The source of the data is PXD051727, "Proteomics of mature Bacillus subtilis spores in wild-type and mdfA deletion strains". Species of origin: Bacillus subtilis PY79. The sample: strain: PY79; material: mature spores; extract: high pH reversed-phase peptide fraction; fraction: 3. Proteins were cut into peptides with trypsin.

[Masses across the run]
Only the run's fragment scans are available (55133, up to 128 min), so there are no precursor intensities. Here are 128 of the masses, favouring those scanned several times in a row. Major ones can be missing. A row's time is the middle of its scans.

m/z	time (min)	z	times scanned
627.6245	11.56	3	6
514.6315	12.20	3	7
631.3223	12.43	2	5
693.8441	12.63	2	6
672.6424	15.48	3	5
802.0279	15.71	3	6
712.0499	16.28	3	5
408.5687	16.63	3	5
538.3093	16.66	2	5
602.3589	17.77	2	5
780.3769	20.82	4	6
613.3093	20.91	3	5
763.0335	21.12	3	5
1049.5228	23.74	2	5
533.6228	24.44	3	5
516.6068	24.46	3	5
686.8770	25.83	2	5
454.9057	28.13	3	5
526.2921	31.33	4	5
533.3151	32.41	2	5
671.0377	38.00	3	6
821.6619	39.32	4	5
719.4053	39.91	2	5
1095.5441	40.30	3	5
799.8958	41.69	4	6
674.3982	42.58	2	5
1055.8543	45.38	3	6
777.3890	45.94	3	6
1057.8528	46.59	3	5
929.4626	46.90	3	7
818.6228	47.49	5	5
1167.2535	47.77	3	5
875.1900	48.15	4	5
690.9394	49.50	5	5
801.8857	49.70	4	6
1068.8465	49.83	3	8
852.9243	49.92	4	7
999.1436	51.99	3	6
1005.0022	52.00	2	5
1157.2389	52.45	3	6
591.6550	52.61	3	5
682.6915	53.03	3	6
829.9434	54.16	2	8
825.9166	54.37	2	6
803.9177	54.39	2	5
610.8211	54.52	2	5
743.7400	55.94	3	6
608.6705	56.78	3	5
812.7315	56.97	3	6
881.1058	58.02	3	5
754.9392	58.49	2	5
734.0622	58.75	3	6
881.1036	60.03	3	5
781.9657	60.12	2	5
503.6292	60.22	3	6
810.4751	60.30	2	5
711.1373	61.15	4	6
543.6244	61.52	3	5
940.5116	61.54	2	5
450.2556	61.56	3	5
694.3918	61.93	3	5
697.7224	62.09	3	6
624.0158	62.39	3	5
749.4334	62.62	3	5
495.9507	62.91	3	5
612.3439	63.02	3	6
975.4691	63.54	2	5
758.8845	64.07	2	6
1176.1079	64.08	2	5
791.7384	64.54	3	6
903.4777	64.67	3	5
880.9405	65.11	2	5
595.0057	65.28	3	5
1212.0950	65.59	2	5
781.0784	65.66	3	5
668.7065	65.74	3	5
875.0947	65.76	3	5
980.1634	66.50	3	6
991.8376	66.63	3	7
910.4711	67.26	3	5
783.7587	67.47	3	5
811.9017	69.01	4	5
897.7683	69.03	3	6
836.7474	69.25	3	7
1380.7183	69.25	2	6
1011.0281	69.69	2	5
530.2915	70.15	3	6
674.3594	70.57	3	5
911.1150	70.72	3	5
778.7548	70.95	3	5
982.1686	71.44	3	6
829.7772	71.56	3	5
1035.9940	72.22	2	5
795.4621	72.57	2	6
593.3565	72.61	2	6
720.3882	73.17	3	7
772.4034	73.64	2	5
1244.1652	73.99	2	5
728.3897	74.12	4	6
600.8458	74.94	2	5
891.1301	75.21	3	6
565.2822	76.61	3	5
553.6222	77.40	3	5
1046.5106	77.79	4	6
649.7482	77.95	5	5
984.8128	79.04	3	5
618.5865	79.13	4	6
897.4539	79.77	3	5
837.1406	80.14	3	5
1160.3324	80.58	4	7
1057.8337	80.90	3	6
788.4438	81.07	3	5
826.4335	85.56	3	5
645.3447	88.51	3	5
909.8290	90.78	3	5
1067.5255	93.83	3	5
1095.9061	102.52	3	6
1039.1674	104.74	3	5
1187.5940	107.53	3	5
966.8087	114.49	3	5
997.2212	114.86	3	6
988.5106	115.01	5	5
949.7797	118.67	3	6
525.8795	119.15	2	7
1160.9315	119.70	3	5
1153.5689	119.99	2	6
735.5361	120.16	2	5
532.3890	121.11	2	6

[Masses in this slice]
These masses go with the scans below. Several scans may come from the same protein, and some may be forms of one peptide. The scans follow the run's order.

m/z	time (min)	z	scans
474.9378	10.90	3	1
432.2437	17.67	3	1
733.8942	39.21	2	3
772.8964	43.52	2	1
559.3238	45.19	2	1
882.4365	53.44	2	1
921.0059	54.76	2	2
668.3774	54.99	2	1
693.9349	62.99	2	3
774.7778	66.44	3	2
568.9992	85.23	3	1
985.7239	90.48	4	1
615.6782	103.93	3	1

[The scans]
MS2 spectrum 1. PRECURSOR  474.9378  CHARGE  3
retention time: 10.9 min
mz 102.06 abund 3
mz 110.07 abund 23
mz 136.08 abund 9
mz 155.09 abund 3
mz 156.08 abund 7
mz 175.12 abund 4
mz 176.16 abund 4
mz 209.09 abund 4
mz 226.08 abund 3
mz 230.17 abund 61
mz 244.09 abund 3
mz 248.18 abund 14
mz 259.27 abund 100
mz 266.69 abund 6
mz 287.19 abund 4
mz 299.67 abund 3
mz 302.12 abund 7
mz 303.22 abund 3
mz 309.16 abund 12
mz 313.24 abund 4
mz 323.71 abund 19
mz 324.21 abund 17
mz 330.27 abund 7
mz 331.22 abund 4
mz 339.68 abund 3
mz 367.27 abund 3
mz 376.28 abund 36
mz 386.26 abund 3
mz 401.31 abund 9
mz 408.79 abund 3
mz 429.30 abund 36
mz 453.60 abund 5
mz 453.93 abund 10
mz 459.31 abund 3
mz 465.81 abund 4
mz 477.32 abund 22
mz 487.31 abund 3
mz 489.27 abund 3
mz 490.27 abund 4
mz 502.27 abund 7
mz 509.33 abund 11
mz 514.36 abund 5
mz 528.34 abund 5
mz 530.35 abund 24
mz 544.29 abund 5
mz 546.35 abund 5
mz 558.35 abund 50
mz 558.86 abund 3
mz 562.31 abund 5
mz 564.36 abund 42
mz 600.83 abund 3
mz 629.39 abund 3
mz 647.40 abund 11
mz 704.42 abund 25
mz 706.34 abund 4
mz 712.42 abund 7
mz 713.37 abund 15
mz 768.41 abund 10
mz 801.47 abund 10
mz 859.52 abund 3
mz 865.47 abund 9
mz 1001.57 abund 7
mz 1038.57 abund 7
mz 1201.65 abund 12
Explained peaks:
imm. E 102.06
cleaved tag 230.17
internal PGM[Oxidation] 302.12
a1+ 330.27
y1+ 376.28
a2+ 401.31
b2+ 429.30
y2-H2O+ 459.31
y2+ 477.32
a3+ 530.35
y3-H2O+ 546.35
b3+ 558.35
y3+ 564.36
y4-CH4SO+ 647.40
y5-CH4SO+ 704.42
b5+ 712.42
y5+ 768.41
y6-CH4SO+ 801.47
y6+ 865.47
Hits:
#1 K[TMT6plex]AEPGM[Oxidation]STK[TMT6plex] [probable]
Source protein: Methionine aminopeptidase 2 (mapB, O34484)

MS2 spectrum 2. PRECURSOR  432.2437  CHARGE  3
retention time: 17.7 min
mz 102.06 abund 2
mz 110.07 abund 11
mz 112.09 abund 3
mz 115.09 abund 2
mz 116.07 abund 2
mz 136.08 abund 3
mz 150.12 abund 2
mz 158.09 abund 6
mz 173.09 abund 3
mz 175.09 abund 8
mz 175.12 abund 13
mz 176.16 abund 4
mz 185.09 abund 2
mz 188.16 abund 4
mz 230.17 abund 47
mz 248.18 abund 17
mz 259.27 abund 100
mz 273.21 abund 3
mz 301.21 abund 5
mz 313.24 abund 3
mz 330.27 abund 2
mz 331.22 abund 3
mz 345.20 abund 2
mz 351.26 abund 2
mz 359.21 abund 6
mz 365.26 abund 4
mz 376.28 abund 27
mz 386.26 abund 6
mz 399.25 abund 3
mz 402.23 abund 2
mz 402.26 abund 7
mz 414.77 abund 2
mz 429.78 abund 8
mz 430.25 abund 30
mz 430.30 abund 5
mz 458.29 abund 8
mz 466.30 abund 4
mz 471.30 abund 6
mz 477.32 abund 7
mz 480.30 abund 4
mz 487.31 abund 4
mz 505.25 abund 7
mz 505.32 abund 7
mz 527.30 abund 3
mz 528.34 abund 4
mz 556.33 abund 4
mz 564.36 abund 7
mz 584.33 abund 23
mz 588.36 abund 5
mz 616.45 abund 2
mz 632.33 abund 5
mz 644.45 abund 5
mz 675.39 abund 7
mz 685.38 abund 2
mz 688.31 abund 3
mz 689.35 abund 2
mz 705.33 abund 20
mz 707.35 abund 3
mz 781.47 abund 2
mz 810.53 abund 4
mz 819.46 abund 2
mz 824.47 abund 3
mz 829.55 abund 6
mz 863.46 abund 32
Against scan 1, the neutral mass is about 128.08 Da lighter. Shared peaks include scan 1's y1+, y2+ and y3+. Shifted by that mass: that scan's b5+ to 584.33 (b4+ here).
Explained peaks:
imm. E 102.06
cleaved tag 230.17
a1+ 273.21
b1+ 301.21
y1+ 376.28
a2+ 402.26
b2+ 430.25
y2+ 477.32
b3+ 527.30
a4+ 556.33
y3+ 564.36
b4+ 584.33
Hits:
#1 [TMT6plex]-AEPGM[Oxidation]STK[TMT6plex] [probable]
Source protein: Methionine aminopeptidase 2 (mapB, O34484)

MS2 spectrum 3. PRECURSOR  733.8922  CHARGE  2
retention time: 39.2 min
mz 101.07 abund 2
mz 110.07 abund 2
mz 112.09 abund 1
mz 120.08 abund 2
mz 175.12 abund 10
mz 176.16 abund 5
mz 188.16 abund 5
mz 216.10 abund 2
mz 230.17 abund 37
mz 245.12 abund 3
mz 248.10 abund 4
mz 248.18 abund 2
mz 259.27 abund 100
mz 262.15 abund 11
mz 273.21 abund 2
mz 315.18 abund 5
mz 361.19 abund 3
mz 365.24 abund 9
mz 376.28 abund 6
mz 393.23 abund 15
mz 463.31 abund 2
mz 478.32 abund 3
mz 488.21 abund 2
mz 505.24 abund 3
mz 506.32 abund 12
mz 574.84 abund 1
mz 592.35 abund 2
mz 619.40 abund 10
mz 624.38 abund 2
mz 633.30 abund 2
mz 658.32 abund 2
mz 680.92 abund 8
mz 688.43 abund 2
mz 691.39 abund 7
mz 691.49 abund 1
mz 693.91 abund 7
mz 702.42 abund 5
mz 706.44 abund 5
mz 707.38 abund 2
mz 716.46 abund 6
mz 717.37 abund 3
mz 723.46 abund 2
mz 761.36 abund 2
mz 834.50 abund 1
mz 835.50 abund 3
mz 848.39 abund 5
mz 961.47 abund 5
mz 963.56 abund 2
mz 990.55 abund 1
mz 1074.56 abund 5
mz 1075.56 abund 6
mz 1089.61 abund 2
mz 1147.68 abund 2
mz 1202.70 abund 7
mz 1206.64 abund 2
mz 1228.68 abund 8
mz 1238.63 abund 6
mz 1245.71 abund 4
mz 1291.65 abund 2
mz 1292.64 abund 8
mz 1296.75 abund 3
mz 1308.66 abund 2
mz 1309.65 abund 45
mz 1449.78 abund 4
Explained peaks:
imm. Q 101.07
imm. R-NH3 112.09
y1+ 175.12
cleaved tag 230.17
y2-NH3+ 245.12
y2+ 262.15
a1+ 365.24
b1+ 393.23
a2+ 478.32
y5-NH3+ 488.21
y5+ 505.24
b2+ 506.32
b3+ 619.40
y6+ 633.30
b4-H2O+ 688.43
b4+ 706.44
y7+ 761.36
b5+ 834.50
y8+ 848.39
y9+ 961.47
y10+ 1074.56
y10+ iso1 1075.56
Hits:
#1 [TMT6plex]-YLLSQQGGESR [confident]
Source protein: 3-dehydroquinate dehydratase (yqhS, P54517)

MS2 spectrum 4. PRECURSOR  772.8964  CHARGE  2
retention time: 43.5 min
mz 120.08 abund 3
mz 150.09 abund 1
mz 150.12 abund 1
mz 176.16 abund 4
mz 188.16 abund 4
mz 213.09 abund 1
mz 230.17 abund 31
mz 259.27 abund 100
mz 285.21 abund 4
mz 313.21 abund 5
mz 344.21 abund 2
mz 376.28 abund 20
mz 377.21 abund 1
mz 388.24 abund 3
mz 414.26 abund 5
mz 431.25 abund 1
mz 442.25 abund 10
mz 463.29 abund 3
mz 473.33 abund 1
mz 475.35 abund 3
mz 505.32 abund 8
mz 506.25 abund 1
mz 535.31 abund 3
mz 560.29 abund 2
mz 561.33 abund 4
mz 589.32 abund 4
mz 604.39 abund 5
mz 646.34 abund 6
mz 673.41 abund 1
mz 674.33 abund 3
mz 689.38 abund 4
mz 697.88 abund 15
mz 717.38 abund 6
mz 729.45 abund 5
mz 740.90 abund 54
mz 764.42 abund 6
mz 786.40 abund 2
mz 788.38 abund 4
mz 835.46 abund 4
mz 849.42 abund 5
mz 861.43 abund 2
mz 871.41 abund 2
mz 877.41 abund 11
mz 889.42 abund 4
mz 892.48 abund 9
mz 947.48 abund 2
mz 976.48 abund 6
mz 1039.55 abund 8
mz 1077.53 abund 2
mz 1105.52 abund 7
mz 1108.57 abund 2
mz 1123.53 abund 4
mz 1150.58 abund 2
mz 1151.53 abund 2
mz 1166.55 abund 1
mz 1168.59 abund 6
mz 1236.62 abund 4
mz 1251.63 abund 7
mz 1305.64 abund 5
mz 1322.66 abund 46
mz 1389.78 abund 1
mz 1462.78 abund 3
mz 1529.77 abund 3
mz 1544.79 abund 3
Explained peaks:
imm. F 120.08
cleaved tag 230.17
y1+ 376.28
b1+ 377.21
b2-CH4SO+ 442.25
y2+ 505.32
b2+ 506.25
b3-CH4SO+ 589.32
y3+ 604.39
b4-CH4SO+ 646.34
b5-CH4SO+ 717.38
precursor-CH4SO++ 740.90
y4+ 764.42
y5+ 835.46
b6-CH4SO+ 877.41
y6+ 892.48
b7-CH4SO+ 976.48
y7+ 1039.55
b8-CH4SO+ 1105.52
y8-H2O+ 1150.58
y8+ 1168.59
precursor+ 1544.79
Hits:
#1 [TMT6plex]-M[Oxidation]EFGAC[Carbamidomethyl]VEK[TMT6plex] [confident]
Source protein: Bacilliredoxin reductase Bdr (bdr, P50736)

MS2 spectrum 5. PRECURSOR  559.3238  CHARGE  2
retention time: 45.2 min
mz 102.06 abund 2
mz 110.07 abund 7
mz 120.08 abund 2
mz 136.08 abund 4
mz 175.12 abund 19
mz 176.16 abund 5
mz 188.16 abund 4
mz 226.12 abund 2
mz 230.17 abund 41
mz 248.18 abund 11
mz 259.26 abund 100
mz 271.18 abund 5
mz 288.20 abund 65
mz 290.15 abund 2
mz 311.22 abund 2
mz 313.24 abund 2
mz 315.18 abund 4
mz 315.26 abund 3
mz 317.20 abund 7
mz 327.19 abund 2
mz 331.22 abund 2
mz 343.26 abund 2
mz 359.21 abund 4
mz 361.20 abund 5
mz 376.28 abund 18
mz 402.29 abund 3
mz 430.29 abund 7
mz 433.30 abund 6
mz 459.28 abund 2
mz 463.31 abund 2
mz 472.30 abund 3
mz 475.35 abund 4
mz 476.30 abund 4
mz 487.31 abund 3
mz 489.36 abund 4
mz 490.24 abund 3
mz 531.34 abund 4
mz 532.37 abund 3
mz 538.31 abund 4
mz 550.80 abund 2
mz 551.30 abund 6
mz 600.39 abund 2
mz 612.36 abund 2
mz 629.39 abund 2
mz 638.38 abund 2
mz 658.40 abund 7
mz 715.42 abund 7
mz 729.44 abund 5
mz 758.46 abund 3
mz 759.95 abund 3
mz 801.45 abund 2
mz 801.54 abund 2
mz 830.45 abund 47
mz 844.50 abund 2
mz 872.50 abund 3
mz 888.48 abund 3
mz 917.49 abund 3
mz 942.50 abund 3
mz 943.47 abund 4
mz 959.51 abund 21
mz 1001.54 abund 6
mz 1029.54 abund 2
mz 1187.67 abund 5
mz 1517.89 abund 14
Explained peaks:
imm. E 102.06
y1+ 175.12
cleaved tag 230.17
y2-NH3+ 271.18
y2+ 288.20
b1+ 317.20
a2+ 402.29
b2+ 430.29
a3+ 531.34
b4+ 658.40
b5+ 715.42
y7+ 801.45
b6+ 830.45
Hits:
#1 [TMT6plex]-SLEVGDIR [probable]
Source protein: Probable spore germination protein GerPD (gerPD, O06718)

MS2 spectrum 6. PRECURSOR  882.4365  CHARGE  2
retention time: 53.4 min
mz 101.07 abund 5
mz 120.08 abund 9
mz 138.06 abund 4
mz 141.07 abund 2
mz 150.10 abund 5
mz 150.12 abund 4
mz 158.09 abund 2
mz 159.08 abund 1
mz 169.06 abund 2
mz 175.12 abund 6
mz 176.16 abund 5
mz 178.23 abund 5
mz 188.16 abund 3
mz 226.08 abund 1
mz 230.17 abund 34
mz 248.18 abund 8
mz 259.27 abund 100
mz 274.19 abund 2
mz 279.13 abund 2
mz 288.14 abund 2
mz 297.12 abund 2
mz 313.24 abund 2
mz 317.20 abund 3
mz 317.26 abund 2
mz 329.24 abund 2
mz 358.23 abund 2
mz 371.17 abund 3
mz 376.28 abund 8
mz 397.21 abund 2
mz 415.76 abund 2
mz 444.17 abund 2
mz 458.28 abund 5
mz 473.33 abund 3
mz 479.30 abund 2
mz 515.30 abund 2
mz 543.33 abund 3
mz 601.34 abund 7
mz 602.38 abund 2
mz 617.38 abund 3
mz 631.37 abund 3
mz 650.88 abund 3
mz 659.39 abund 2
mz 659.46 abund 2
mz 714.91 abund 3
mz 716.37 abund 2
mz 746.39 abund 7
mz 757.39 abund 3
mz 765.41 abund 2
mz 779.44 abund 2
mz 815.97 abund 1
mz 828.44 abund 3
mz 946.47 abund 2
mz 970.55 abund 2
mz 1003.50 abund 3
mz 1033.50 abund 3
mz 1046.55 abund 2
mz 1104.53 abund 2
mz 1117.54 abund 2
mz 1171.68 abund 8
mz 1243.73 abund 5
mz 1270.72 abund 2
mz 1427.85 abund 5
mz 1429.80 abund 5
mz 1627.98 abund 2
Explained peaks: nothing assigned
Hits: none found

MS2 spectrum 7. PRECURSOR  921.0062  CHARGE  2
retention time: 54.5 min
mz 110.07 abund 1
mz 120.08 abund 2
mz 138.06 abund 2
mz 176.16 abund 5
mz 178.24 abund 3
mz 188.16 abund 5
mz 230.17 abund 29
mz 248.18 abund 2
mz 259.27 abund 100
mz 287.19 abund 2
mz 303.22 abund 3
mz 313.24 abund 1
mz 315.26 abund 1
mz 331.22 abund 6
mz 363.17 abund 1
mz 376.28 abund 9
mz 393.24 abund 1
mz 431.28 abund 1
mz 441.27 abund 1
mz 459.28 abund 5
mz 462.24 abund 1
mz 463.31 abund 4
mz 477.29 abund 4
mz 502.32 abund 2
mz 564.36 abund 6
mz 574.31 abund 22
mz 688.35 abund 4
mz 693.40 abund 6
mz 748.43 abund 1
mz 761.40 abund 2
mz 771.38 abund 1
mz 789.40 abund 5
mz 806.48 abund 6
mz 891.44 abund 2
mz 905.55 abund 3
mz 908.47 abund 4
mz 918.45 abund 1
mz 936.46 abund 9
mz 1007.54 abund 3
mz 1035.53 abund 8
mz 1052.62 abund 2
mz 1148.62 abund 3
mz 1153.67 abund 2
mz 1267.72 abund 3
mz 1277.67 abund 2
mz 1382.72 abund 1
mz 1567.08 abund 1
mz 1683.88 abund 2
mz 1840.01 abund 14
Explained peaks:
imm. F 120.08
cleaved tag 230.17
a1+ 303.22
b1+ 331.22
internal NTF 363.17
y1+ 376.28
a2+ 431.28
b2-H2O+ 441.27
b2+ 459.28
internal NTFV 462.24
y2+ 463.31
y3+ 564.36
b3+ 574.31
b4+ 688.35
y4+ 693.40
a5+ 761.40
b5-H2O+ 771.38
b5+ 789.40
y5+ 806.48
y6+ 905.55
a6+ 908.47
b6-H2O+ 918.45
b6+ 936.46
a7+ 1007.54
b7+ 1035.53
y7+ 1052.62
b8+ 1148.62
y8+ 1153.67
y9+ 1267.72
b9+ 1277.67
Hits:
#1 [TMT6plex]-TQN[Deamidated]NTFVIETSK[TMT6plex] [confident]
Source protein: Bacilliredoxin reductase Bdr (bdr, P50736)

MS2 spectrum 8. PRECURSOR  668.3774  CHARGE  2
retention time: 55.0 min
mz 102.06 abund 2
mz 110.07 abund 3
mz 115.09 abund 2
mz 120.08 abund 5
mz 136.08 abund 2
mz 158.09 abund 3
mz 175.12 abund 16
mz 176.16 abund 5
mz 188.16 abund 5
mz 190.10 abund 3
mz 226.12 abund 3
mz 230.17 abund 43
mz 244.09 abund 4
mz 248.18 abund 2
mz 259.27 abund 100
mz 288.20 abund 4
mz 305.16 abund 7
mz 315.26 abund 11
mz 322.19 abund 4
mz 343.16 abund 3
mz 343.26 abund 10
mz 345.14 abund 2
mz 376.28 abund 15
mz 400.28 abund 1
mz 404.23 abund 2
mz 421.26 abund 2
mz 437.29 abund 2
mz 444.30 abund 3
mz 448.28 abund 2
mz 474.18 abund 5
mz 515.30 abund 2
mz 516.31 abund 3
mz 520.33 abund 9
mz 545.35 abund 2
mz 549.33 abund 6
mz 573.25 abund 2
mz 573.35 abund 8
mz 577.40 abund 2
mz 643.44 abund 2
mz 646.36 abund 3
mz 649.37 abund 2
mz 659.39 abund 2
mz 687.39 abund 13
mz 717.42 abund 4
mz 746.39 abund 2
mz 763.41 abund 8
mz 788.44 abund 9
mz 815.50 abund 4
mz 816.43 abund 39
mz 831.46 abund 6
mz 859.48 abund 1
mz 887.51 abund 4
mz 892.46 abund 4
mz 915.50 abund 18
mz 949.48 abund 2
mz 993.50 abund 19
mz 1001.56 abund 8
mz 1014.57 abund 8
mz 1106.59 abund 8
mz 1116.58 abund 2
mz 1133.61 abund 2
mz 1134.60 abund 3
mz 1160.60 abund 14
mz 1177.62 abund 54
Explained peaks:
imm. E 102.06
imm. F 120.08
y1-NH3+ 158.09
y1+ 175.12
cleaved tag 230.17
y2-NH3+ 305.16
a1+ 315.26
y2+ 322.19
internal NEV 343.16
b1+ 343.26
internal TEN 345.14
y3-NH3+ 404.23
y3+ 421.26
b2+ 444.30
internal TENE 474.18
y4+ 520.33
a3+ 545.35
b3+ 573.35
y5+ 649.37
b4+ 687.39
y6-NH3+ 746.39
y6+ 763.41
a5+ 788.44
b5+ 816.43
a6+ 887.51
y7+ 892.46
b6+ 915.50
y8+ 993.50
b7+ 1014.57
Hits:
#1 [TMT6plex]-ITENEVVFR [confident]
Source protein: Bacilliredoxin reductase Bdr (bdr, P50736)

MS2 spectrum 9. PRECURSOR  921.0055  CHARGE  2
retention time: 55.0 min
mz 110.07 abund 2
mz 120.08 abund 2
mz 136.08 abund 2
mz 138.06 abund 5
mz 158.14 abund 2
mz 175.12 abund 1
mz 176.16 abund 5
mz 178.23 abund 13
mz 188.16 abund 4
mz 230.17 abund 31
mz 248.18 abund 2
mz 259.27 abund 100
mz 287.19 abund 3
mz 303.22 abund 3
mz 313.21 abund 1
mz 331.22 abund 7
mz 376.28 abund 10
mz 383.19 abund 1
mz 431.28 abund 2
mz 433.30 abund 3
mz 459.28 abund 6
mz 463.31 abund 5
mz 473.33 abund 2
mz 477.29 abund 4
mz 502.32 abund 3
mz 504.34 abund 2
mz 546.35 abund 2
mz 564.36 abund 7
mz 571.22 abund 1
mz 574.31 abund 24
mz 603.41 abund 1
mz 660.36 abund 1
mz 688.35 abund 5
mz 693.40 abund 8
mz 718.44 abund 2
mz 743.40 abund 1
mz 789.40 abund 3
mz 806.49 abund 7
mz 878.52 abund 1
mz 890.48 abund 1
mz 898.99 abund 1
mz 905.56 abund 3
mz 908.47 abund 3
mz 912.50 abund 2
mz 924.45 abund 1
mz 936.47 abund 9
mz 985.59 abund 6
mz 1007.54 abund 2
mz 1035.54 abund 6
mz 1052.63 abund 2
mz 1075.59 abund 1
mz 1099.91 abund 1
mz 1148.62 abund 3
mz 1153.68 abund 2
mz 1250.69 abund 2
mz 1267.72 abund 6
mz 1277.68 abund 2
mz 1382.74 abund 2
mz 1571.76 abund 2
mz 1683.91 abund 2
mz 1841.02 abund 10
The same precursor as scan 7. Shared peaks include that scan's y2+, y3+, y4+, y5+, y6+, y7+, y8+ and y9+.
Explained peaks:
imm. F 120.08
cleaved tag 230.17
a1+ 303.22
b1+ 331.22
y1+ 376.28
a2+ 431.28
b2+ 459.28
y2+ 463.31
y3-H2O+ 546.35
y3+ 564.36
b3+ 574.31
b4+ 688.35
y4+ 693.40
b5+ 789.40
y5+ 806.49
y6+ 905.56
a6+ 908.47
precursor-NH3++ 912.50
b6+ 936.47
a7+ 1007.54
b7+ 1035.54
y7+ 1052.63
b8+ 1148.62
y8+ 1153.68
y9-NH3+ 1250.69
y9+ 1267.72
b9+ 1277.68
y10+ 1382.74
precursor+ 1841.02
Hits:
#1 [TMT6plex]-TQN[Deamidated]NTFVIETSK[TMT6plex] [confident]
Source protein: Bacilliredoxin reductase Bdr (bdr, P50736)

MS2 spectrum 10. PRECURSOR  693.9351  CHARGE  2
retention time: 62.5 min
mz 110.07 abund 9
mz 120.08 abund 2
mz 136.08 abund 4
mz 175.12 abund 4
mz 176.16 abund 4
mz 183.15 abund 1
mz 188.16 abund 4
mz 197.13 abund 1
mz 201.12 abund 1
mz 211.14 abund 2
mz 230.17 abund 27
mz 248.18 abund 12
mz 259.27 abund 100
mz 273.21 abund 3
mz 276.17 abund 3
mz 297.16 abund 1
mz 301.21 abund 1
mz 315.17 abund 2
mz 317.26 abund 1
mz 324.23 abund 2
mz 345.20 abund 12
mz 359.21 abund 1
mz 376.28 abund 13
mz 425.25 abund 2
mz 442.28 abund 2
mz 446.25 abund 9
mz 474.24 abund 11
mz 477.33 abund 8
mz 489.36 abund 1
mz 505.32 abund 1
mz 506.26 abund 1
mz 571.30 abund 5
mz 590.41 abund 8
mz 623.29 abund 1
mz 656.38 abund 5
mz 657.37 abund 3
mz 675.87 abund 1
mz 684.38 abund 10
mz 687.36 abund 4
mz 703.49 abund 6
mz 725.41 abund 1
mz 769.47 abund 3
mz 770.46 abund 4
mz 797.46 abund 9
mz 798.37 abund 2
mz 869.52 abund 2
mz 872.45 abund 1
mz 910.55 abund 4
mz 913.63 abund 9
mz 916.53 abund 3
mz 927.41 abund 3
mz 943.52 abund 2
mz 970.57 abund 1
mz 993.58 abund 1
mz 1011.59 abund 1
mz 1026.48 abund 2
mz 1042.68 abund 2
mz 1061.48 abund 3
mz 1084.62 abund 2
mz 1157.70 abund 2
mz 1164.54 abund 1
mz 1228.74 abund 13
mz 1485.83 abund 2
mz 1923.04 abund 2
Explained peaks:
cleaved tag 230.17
internal PII 324.23
b1+ 345.20
y1+ 376.28
a2+ 446.25
b2+ 474.24
y2+ 477.33
b3+ 571.30
y3+ 590.41
a4+ 656.38
b4+ 684.38
y4+ 703.49
a5+ 769.47
b5+ 797.46
b6+ 910.55
y6+ 913.63
b7-H2O+ 993.58
b7+ 1011.59
y7+ 1042.68
Hits:
#1 [TMT6plex]-DEPIILTK[TMT6plex] [confident]
Source protein: Methionine aminopeptidase 2 (mapB, O34484)

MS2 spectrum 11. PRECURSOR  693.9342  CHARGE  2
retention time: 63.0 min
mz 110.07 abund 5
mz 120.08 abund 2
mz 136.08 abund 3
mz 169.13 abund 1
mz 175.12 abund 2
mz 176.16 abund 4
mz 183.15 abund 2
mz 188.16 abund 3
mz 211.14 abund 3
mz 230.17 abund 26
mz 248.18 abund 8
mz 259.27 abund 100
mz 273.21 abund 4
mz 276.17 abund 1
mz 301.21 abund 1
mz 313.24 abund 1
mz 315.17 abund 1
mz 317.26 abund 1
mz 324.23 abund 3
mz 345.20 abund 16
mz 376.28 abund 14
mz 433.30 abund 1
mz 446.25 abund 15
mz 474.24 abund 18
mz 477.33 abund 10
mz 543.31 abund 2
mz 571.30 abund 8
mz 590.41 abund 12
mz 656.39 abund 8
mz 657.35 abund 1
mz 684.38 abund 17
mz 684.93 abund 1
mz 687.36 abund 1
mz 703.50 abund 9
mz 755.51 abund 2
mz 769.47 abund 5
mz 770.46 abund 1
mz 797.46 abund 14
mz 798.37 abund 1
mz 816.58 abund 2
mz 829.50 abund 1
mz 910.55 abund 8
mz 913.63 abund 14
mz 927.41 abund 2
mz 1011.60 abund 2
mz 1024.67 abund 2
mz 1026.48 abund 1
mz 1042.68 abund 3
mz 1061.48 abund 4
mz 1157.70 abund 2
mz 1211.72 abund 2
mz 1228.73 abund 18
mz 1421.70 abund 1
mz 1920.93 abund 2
The same precursor as scan 10. Shared peaks include that scan's b6+, b7+, y1+, y2+, y3+, y4+, y6+ and y7+.
Explained peaks:
internal PI-CO 183.15
internal PI 211.14
cleaved tag 230.17
internal PII 324.23
b1+ 345.20
y1+ 376.28
a2+ 446.25
b2+ 474.24
y2+ 477.33
b3+ 571.30
y3+ 590.41
a4+ 656.39
b4+ 684.38
precursor-H2O++ 684.93
y4+ 703.50
a5+ 769.47
b5+ 797.46
y5+ 816.58
b6+ 910.55
y6+ 913.63
b7+ 1011.60
y7-H2O+ 1024.67
y7+ 1042.68
Hits:
#1 [TMT6plex]-DEPIILTK[TMT6plex] [confident]
Source protein: Methionine aminopeptidase 2 (mapB, O34484)

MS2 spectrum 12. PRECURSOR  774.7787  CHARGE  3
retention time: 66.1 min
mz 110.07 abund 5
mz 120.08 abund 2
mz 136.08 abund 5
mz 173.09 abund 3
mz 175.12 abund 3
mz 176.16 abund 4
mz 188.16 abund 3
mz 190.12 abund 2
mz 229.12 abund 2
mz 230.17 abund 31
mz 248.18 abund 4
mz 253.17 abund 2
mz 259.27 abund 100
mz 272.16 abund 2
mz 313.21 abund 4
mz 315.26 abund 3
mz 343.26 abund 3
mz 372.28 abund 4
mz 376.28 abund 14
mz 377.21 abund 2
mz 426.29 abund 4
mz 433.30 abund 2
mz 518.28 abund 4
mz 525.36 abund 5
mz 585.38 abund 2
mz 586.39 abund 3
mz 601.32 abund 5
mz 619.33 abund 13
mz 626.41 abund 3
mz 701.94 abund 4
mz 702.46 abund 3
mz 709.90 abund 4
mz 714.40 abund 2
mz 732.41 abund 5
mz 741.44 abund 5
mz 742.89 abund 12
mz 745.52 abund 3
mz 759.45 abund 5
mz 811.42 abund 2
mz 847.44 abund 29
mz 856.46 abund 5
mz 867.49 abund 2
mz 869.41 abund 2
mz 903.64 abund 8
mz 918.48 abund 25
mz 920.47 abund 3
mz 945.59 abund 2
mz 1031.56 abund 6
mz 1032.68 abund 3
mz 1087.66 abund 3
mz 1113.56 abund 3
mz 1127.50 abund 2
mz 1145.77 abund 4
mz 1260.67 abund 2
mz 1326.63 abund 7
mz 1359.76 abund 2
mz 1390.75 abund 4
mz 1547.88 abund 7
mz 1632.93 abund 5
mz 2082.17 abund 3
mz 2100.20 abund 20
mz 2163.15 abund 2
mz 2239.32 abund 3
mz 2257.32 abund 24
Explained peaks:
cleaved tag 230.17
y1+ 376.28
b1+ 377.21
b2-CH4SO+ 426.29
b3-CH4SO+ 525.36
b4-CH4SO+ 626.41
y8++ 701.94
b5-CH4SO+ 741.44
y9++ 759.45
b6-CH4SO+ 856.46
y11++ 867.49
y4+ 903.64
b6+ 920.47
y5+ 1032.68
b8-CH4SO+ 1113.56
y6+ 1145.77
y10+ 1632.93
Hits:
#1 [TMT6plex]-M[Oxidation]IVTN[Deamidated]DQELEGLK[TMT6plex]K[TMT6plex] [probable]
Source protein: Methionine aminopeptidase 2 (mapB, O34484)

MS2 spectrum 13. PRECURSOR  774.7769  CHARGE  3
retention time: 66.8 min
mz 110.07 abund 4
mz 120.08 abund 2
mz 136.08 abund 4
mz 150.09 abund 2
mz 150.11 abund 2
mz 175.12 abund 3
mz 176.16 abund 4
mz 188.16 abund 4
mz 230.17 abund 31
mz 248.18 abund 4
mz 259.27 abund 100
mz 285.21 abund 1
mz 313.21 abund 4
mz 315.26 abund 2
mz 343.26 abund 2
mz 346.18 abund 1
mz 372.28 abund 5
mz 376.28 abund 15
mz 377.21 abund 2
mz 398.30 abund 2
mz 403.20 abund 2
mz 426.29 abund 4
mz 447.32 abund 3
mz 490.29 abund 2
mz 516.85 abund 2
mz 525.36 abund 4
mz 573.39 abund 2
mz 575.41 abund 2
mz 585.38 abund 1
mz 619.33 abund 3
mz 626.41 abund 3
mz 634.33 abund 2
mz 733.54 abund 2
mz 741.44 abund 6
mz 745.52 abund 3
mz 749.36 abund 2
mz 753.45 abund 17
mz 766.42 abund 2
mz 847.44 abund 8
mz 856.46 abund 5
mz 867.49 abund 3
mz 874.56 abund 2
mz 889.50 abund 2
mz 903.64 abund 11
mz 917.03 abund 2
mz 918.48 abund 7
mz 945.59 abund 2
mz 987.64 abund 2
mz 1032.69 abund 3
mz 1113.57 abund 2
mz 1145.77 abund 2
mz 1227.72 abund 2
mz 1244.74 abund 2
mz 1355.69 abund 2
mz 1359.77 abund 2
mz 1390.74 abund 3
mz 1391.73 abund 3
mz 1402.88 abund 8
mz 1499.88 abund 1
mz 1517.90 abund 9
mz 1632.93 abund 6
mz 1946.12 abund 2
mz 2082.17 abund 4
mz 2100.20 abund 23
The same precursor as scan 12. Recurring here: scan 12's b1+, y1+, y4+, y5+, y6+, y10+ and y11++.
Explained peaks:
cleaved tag 230.17
y1+ 376.28
b1+ 377.21
b2-CH4SO+ 426.29
b2+ 490.29
y5++ 516.85
b3-CH4SO+ 525.36
y6++ 573.39
b4-CH4SO+ 626.41
y2+ 733.54
b5-CH4SO+ 741.44
precursor-CH4SO+++ 753.45
b6-CH4SO+ 856.46
y11++ 867.49
y4+ 903.64
y12++ 917.03
y5+ 1032.69
b8-CH4SO+ 1113.57
y6+ 1145.77
b10-CH4SO+ 1355.69
y8+ 1402.88
y9+ 1517.90
y10+ 1632.93
y13+ 1946.12
Hits:
#1 [TMT6plex]-M[Oxidation]IVTN[Deamidated]DQELEGLK[TMT6plex]K[TMT6plex] [confident]
Source protein: Methionine aminopeptidase 2 (mapB, O34484)

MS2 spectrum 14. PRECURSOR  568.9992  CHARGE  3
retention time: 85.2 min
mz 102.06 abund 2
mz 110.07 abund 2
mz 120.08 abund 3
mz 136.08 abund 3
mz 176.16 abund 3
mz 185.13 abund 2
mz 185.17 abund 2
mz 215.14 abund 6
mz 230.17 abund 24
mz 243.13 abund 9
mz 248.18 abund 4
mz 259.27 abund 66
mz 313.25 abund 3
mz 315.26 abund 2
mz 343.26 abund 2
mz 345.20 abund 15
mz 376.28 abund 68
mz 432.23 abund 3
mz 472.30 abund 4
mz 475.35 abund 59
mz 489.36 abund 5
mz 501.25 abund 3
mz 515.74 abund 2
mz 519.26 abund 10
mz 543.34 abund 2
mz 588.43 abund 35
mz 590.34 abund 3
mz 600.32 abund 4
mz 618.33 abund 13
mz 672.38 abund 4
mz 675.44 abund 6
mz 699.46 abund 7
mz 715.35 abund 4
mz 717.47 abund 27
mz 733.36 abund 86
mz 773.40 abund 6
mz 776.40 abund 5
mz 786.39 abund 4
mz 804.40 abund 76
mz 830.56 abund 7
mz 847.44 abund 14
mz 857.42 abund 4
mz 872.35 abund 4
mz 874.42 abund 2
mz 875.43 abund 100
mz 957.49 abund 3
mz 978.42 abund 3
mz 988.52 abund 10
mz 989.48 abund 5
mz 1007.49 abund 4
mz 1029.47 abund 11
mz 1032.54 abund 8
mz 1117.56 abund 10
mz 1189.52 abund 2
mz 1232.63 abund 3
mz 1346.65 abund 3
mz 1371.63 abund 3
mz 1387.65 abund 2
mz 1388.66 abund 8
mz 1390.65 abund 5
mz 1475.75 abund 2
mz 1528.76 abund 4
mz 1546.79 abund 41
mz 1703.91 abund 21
Explained peaks:
imm. E 102.06
internal AL 185.13
internal LE-CO 215.14
cleaved tag 230.17
internal LE 243.13
b1+ 345.20
y1+ 376.28
b2+ 432.23
y2+ 475.35
b3-H2O+ 501.25
b3+ 519.26
y3+ 588.43
a4+ 590.34
b4-H2O+ 600.32
b4+ 618.33
y4-H2O+ 699.46
b5-H2O+ 715.35
y4+ 717.47
b5+ 733.36
a6+ 776.40
b6-H2O+ 786.39
b6+ 804.40
y5+ 830.56
a7+ 847.44
b7-H2O+ 857.42
b7+ 875.43
b8+ 988.52
b9+ 1117.56
Hits:
#1 [TMT6plex]-N[Deamidated]SSVDAALELVK[TMT6plex] [confident]
Source protein: Bacilliredoxin reductase Bdr (bdr, P50736)

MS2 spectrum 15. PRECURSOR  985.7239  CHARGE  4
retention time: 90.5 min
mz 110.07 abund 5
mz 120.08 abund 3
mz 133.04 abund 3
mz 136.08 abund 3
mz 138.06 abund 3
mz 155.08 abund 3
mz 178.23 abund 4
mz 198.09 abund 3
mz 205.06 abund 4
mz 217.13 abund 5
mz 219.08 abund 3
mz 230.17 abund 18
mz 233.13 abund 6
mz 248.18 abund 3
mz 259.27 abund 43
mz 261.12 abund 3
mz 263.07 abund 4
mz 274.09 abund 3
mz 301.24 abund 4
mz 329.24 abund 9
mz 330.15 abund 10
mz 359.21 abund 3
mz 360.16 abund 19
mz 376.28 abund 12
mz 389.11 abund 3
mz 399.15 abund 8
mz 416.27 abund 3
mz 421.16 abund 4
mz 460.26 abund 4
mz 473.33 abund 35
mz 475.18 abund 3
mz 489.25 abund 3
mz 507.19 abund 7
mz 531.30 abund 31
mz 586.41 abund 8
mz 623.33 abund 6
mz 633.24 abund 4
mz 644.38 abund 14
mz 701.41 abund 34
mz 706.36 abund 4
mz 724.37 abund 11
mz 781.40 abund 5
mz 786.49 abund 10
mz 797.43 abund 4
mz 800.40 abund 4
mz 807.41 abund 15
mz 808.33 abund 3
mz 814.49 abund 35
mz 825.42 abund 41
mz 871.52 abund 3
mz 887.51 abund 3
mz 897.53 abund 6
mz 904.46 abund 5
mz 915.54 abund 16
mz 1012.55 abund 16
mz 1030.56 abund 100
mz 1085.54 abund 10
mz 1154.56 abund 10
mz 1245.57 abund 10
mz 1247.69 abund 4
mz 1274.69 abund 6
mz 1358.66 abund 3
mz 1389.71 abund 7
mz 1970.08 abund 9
Explained peaks:
imm. H 110.07
imm. C(cam) 133.04
imm. Y 136.08
cleaved tag 230.17
b1+ 359.21
y1+ 376.28
internal PGED 399.15
internal PYC[Carbamidomethyl] 421.16
b2+ 460.26
y2+ 473.33
y3+ 586.41
b3+ 623.33
b4-H2O+ 706.36
b4+ 724.37
a5+ 797.43
b5-H2O+ 807.41
b5+ 825.42
y6+ 887.51
b6-H2O+ 904.46
b7+ 1085.54
b8+ 1245.57
b9+ 1358.66
Hits:
#1 [TMT6plex]-ETYTTPYC[Carbamidomethyl]IIATGYYDHPNYM[Oxidation]GVPGEDLPK[TMT6plex] [probable]
Source protein: Bacilliredoxin reductase Bdr (bdr, P50736)

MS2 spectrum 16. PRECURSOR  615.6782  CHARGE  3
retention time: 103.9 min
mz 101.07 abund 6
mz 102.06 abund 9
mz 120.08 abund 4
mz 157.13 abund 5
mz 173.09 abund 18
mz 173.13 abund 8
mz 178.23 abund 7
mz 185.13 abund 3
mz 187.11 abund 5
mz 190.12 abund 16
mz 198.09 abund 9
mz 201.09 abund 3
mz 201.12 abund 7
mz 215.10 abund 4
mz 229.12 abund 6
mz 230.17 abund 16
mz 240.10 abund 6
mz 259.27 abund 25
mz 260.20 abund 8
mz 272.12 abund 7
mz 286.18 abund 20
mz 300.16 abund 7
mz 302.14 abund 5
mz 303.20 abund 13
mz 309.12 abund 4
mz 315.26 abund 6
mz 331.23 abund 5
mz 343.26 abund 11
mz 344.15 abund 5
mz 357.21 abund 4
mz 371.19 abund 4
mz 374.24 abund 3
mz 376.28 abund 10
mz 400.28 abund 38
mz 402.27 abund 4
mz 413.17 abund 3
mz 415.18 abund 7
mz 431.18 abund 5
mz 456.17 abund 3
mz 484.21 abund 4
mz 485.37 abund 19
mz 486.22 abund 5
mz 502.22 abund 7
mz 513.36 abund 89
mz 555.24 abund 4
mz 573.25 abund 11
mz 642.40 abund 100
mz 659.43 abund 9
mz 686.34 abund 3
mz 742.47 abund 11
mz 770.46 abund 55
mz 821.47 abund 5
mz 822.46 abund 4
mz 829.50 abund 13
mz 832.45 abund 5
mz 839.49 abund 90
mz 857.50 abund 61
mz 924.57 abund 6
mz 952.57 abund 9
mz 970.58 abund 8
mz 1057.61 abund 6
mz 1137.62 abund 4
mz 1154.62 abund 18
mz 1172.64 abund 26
Explained peaks: nothing assigned
Hits: no reliable match

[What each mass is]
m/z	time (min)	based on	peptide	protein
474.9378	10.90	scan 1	K[TMT6plex]AEPGM[Oxidation]STK[TMT6plex]	mapB
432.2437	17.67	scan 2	[TMT6plex]-AEPGM[Oxidation]STK[TMT6plex]	mapB
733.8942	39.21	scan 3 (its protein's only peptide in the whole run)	[TMT6plex]-YLLSQQGGESR	yqhS (rests on one peptide)
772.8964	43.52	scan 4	[TMT6plex]-M[Oxidation]EFGAC[Carbamidomethyl]VEK[TMT6plex]	bdr
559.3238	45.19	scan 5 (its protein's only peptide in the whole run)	[TMT6plex]-SLEVGDIR	gerPD (rests on one peptide)
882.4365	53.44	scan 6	unassigned	-
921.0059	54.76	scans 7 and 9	[TMT6plex]-TQN[Deamidated]NTFVIETSK[TMT6plex]	bdr
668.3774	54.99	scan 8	[TMT6plex]-ITENEVVFR	bdr
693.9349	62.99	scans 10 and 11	[TMT6plex]-DEPIILTK[TMT6plex]	mapB
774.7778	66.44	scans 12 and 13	[TMT6plex]-M[Oxidation]IVTN[Deamidated]DQELEGLK[TMT6plex]K[TMT6plex]	mapB
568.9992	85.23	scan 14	[TMT6plex]-N[Deamidated]SSVDAALELVK[TMT6plex]	bdr
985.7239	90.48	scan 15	[TMT6plex]-ETYTTPYC[Carbamidomethyl]IIATGYYDHPNYM[Oxidation]GVPGEDLPK[TMT6plex]	bdr
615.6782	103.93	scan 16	unassigned	-

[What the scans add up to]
- Scans 1, 2, 10, 11, 12 and 13: 4 peptides of Methionine aminopeptidase 2 (mapB, O34484). These scans cover residues 1-14, 29-37 and 241-248 of its 249 residues.
- Scans 4, 7, 8, 9, 14 and 15: 5 peptides of Bacilliredoxin reductase Bdr (bdr, P50736). These scans cover residues 103-144, 167-178 and 215-232 of its 324 residues.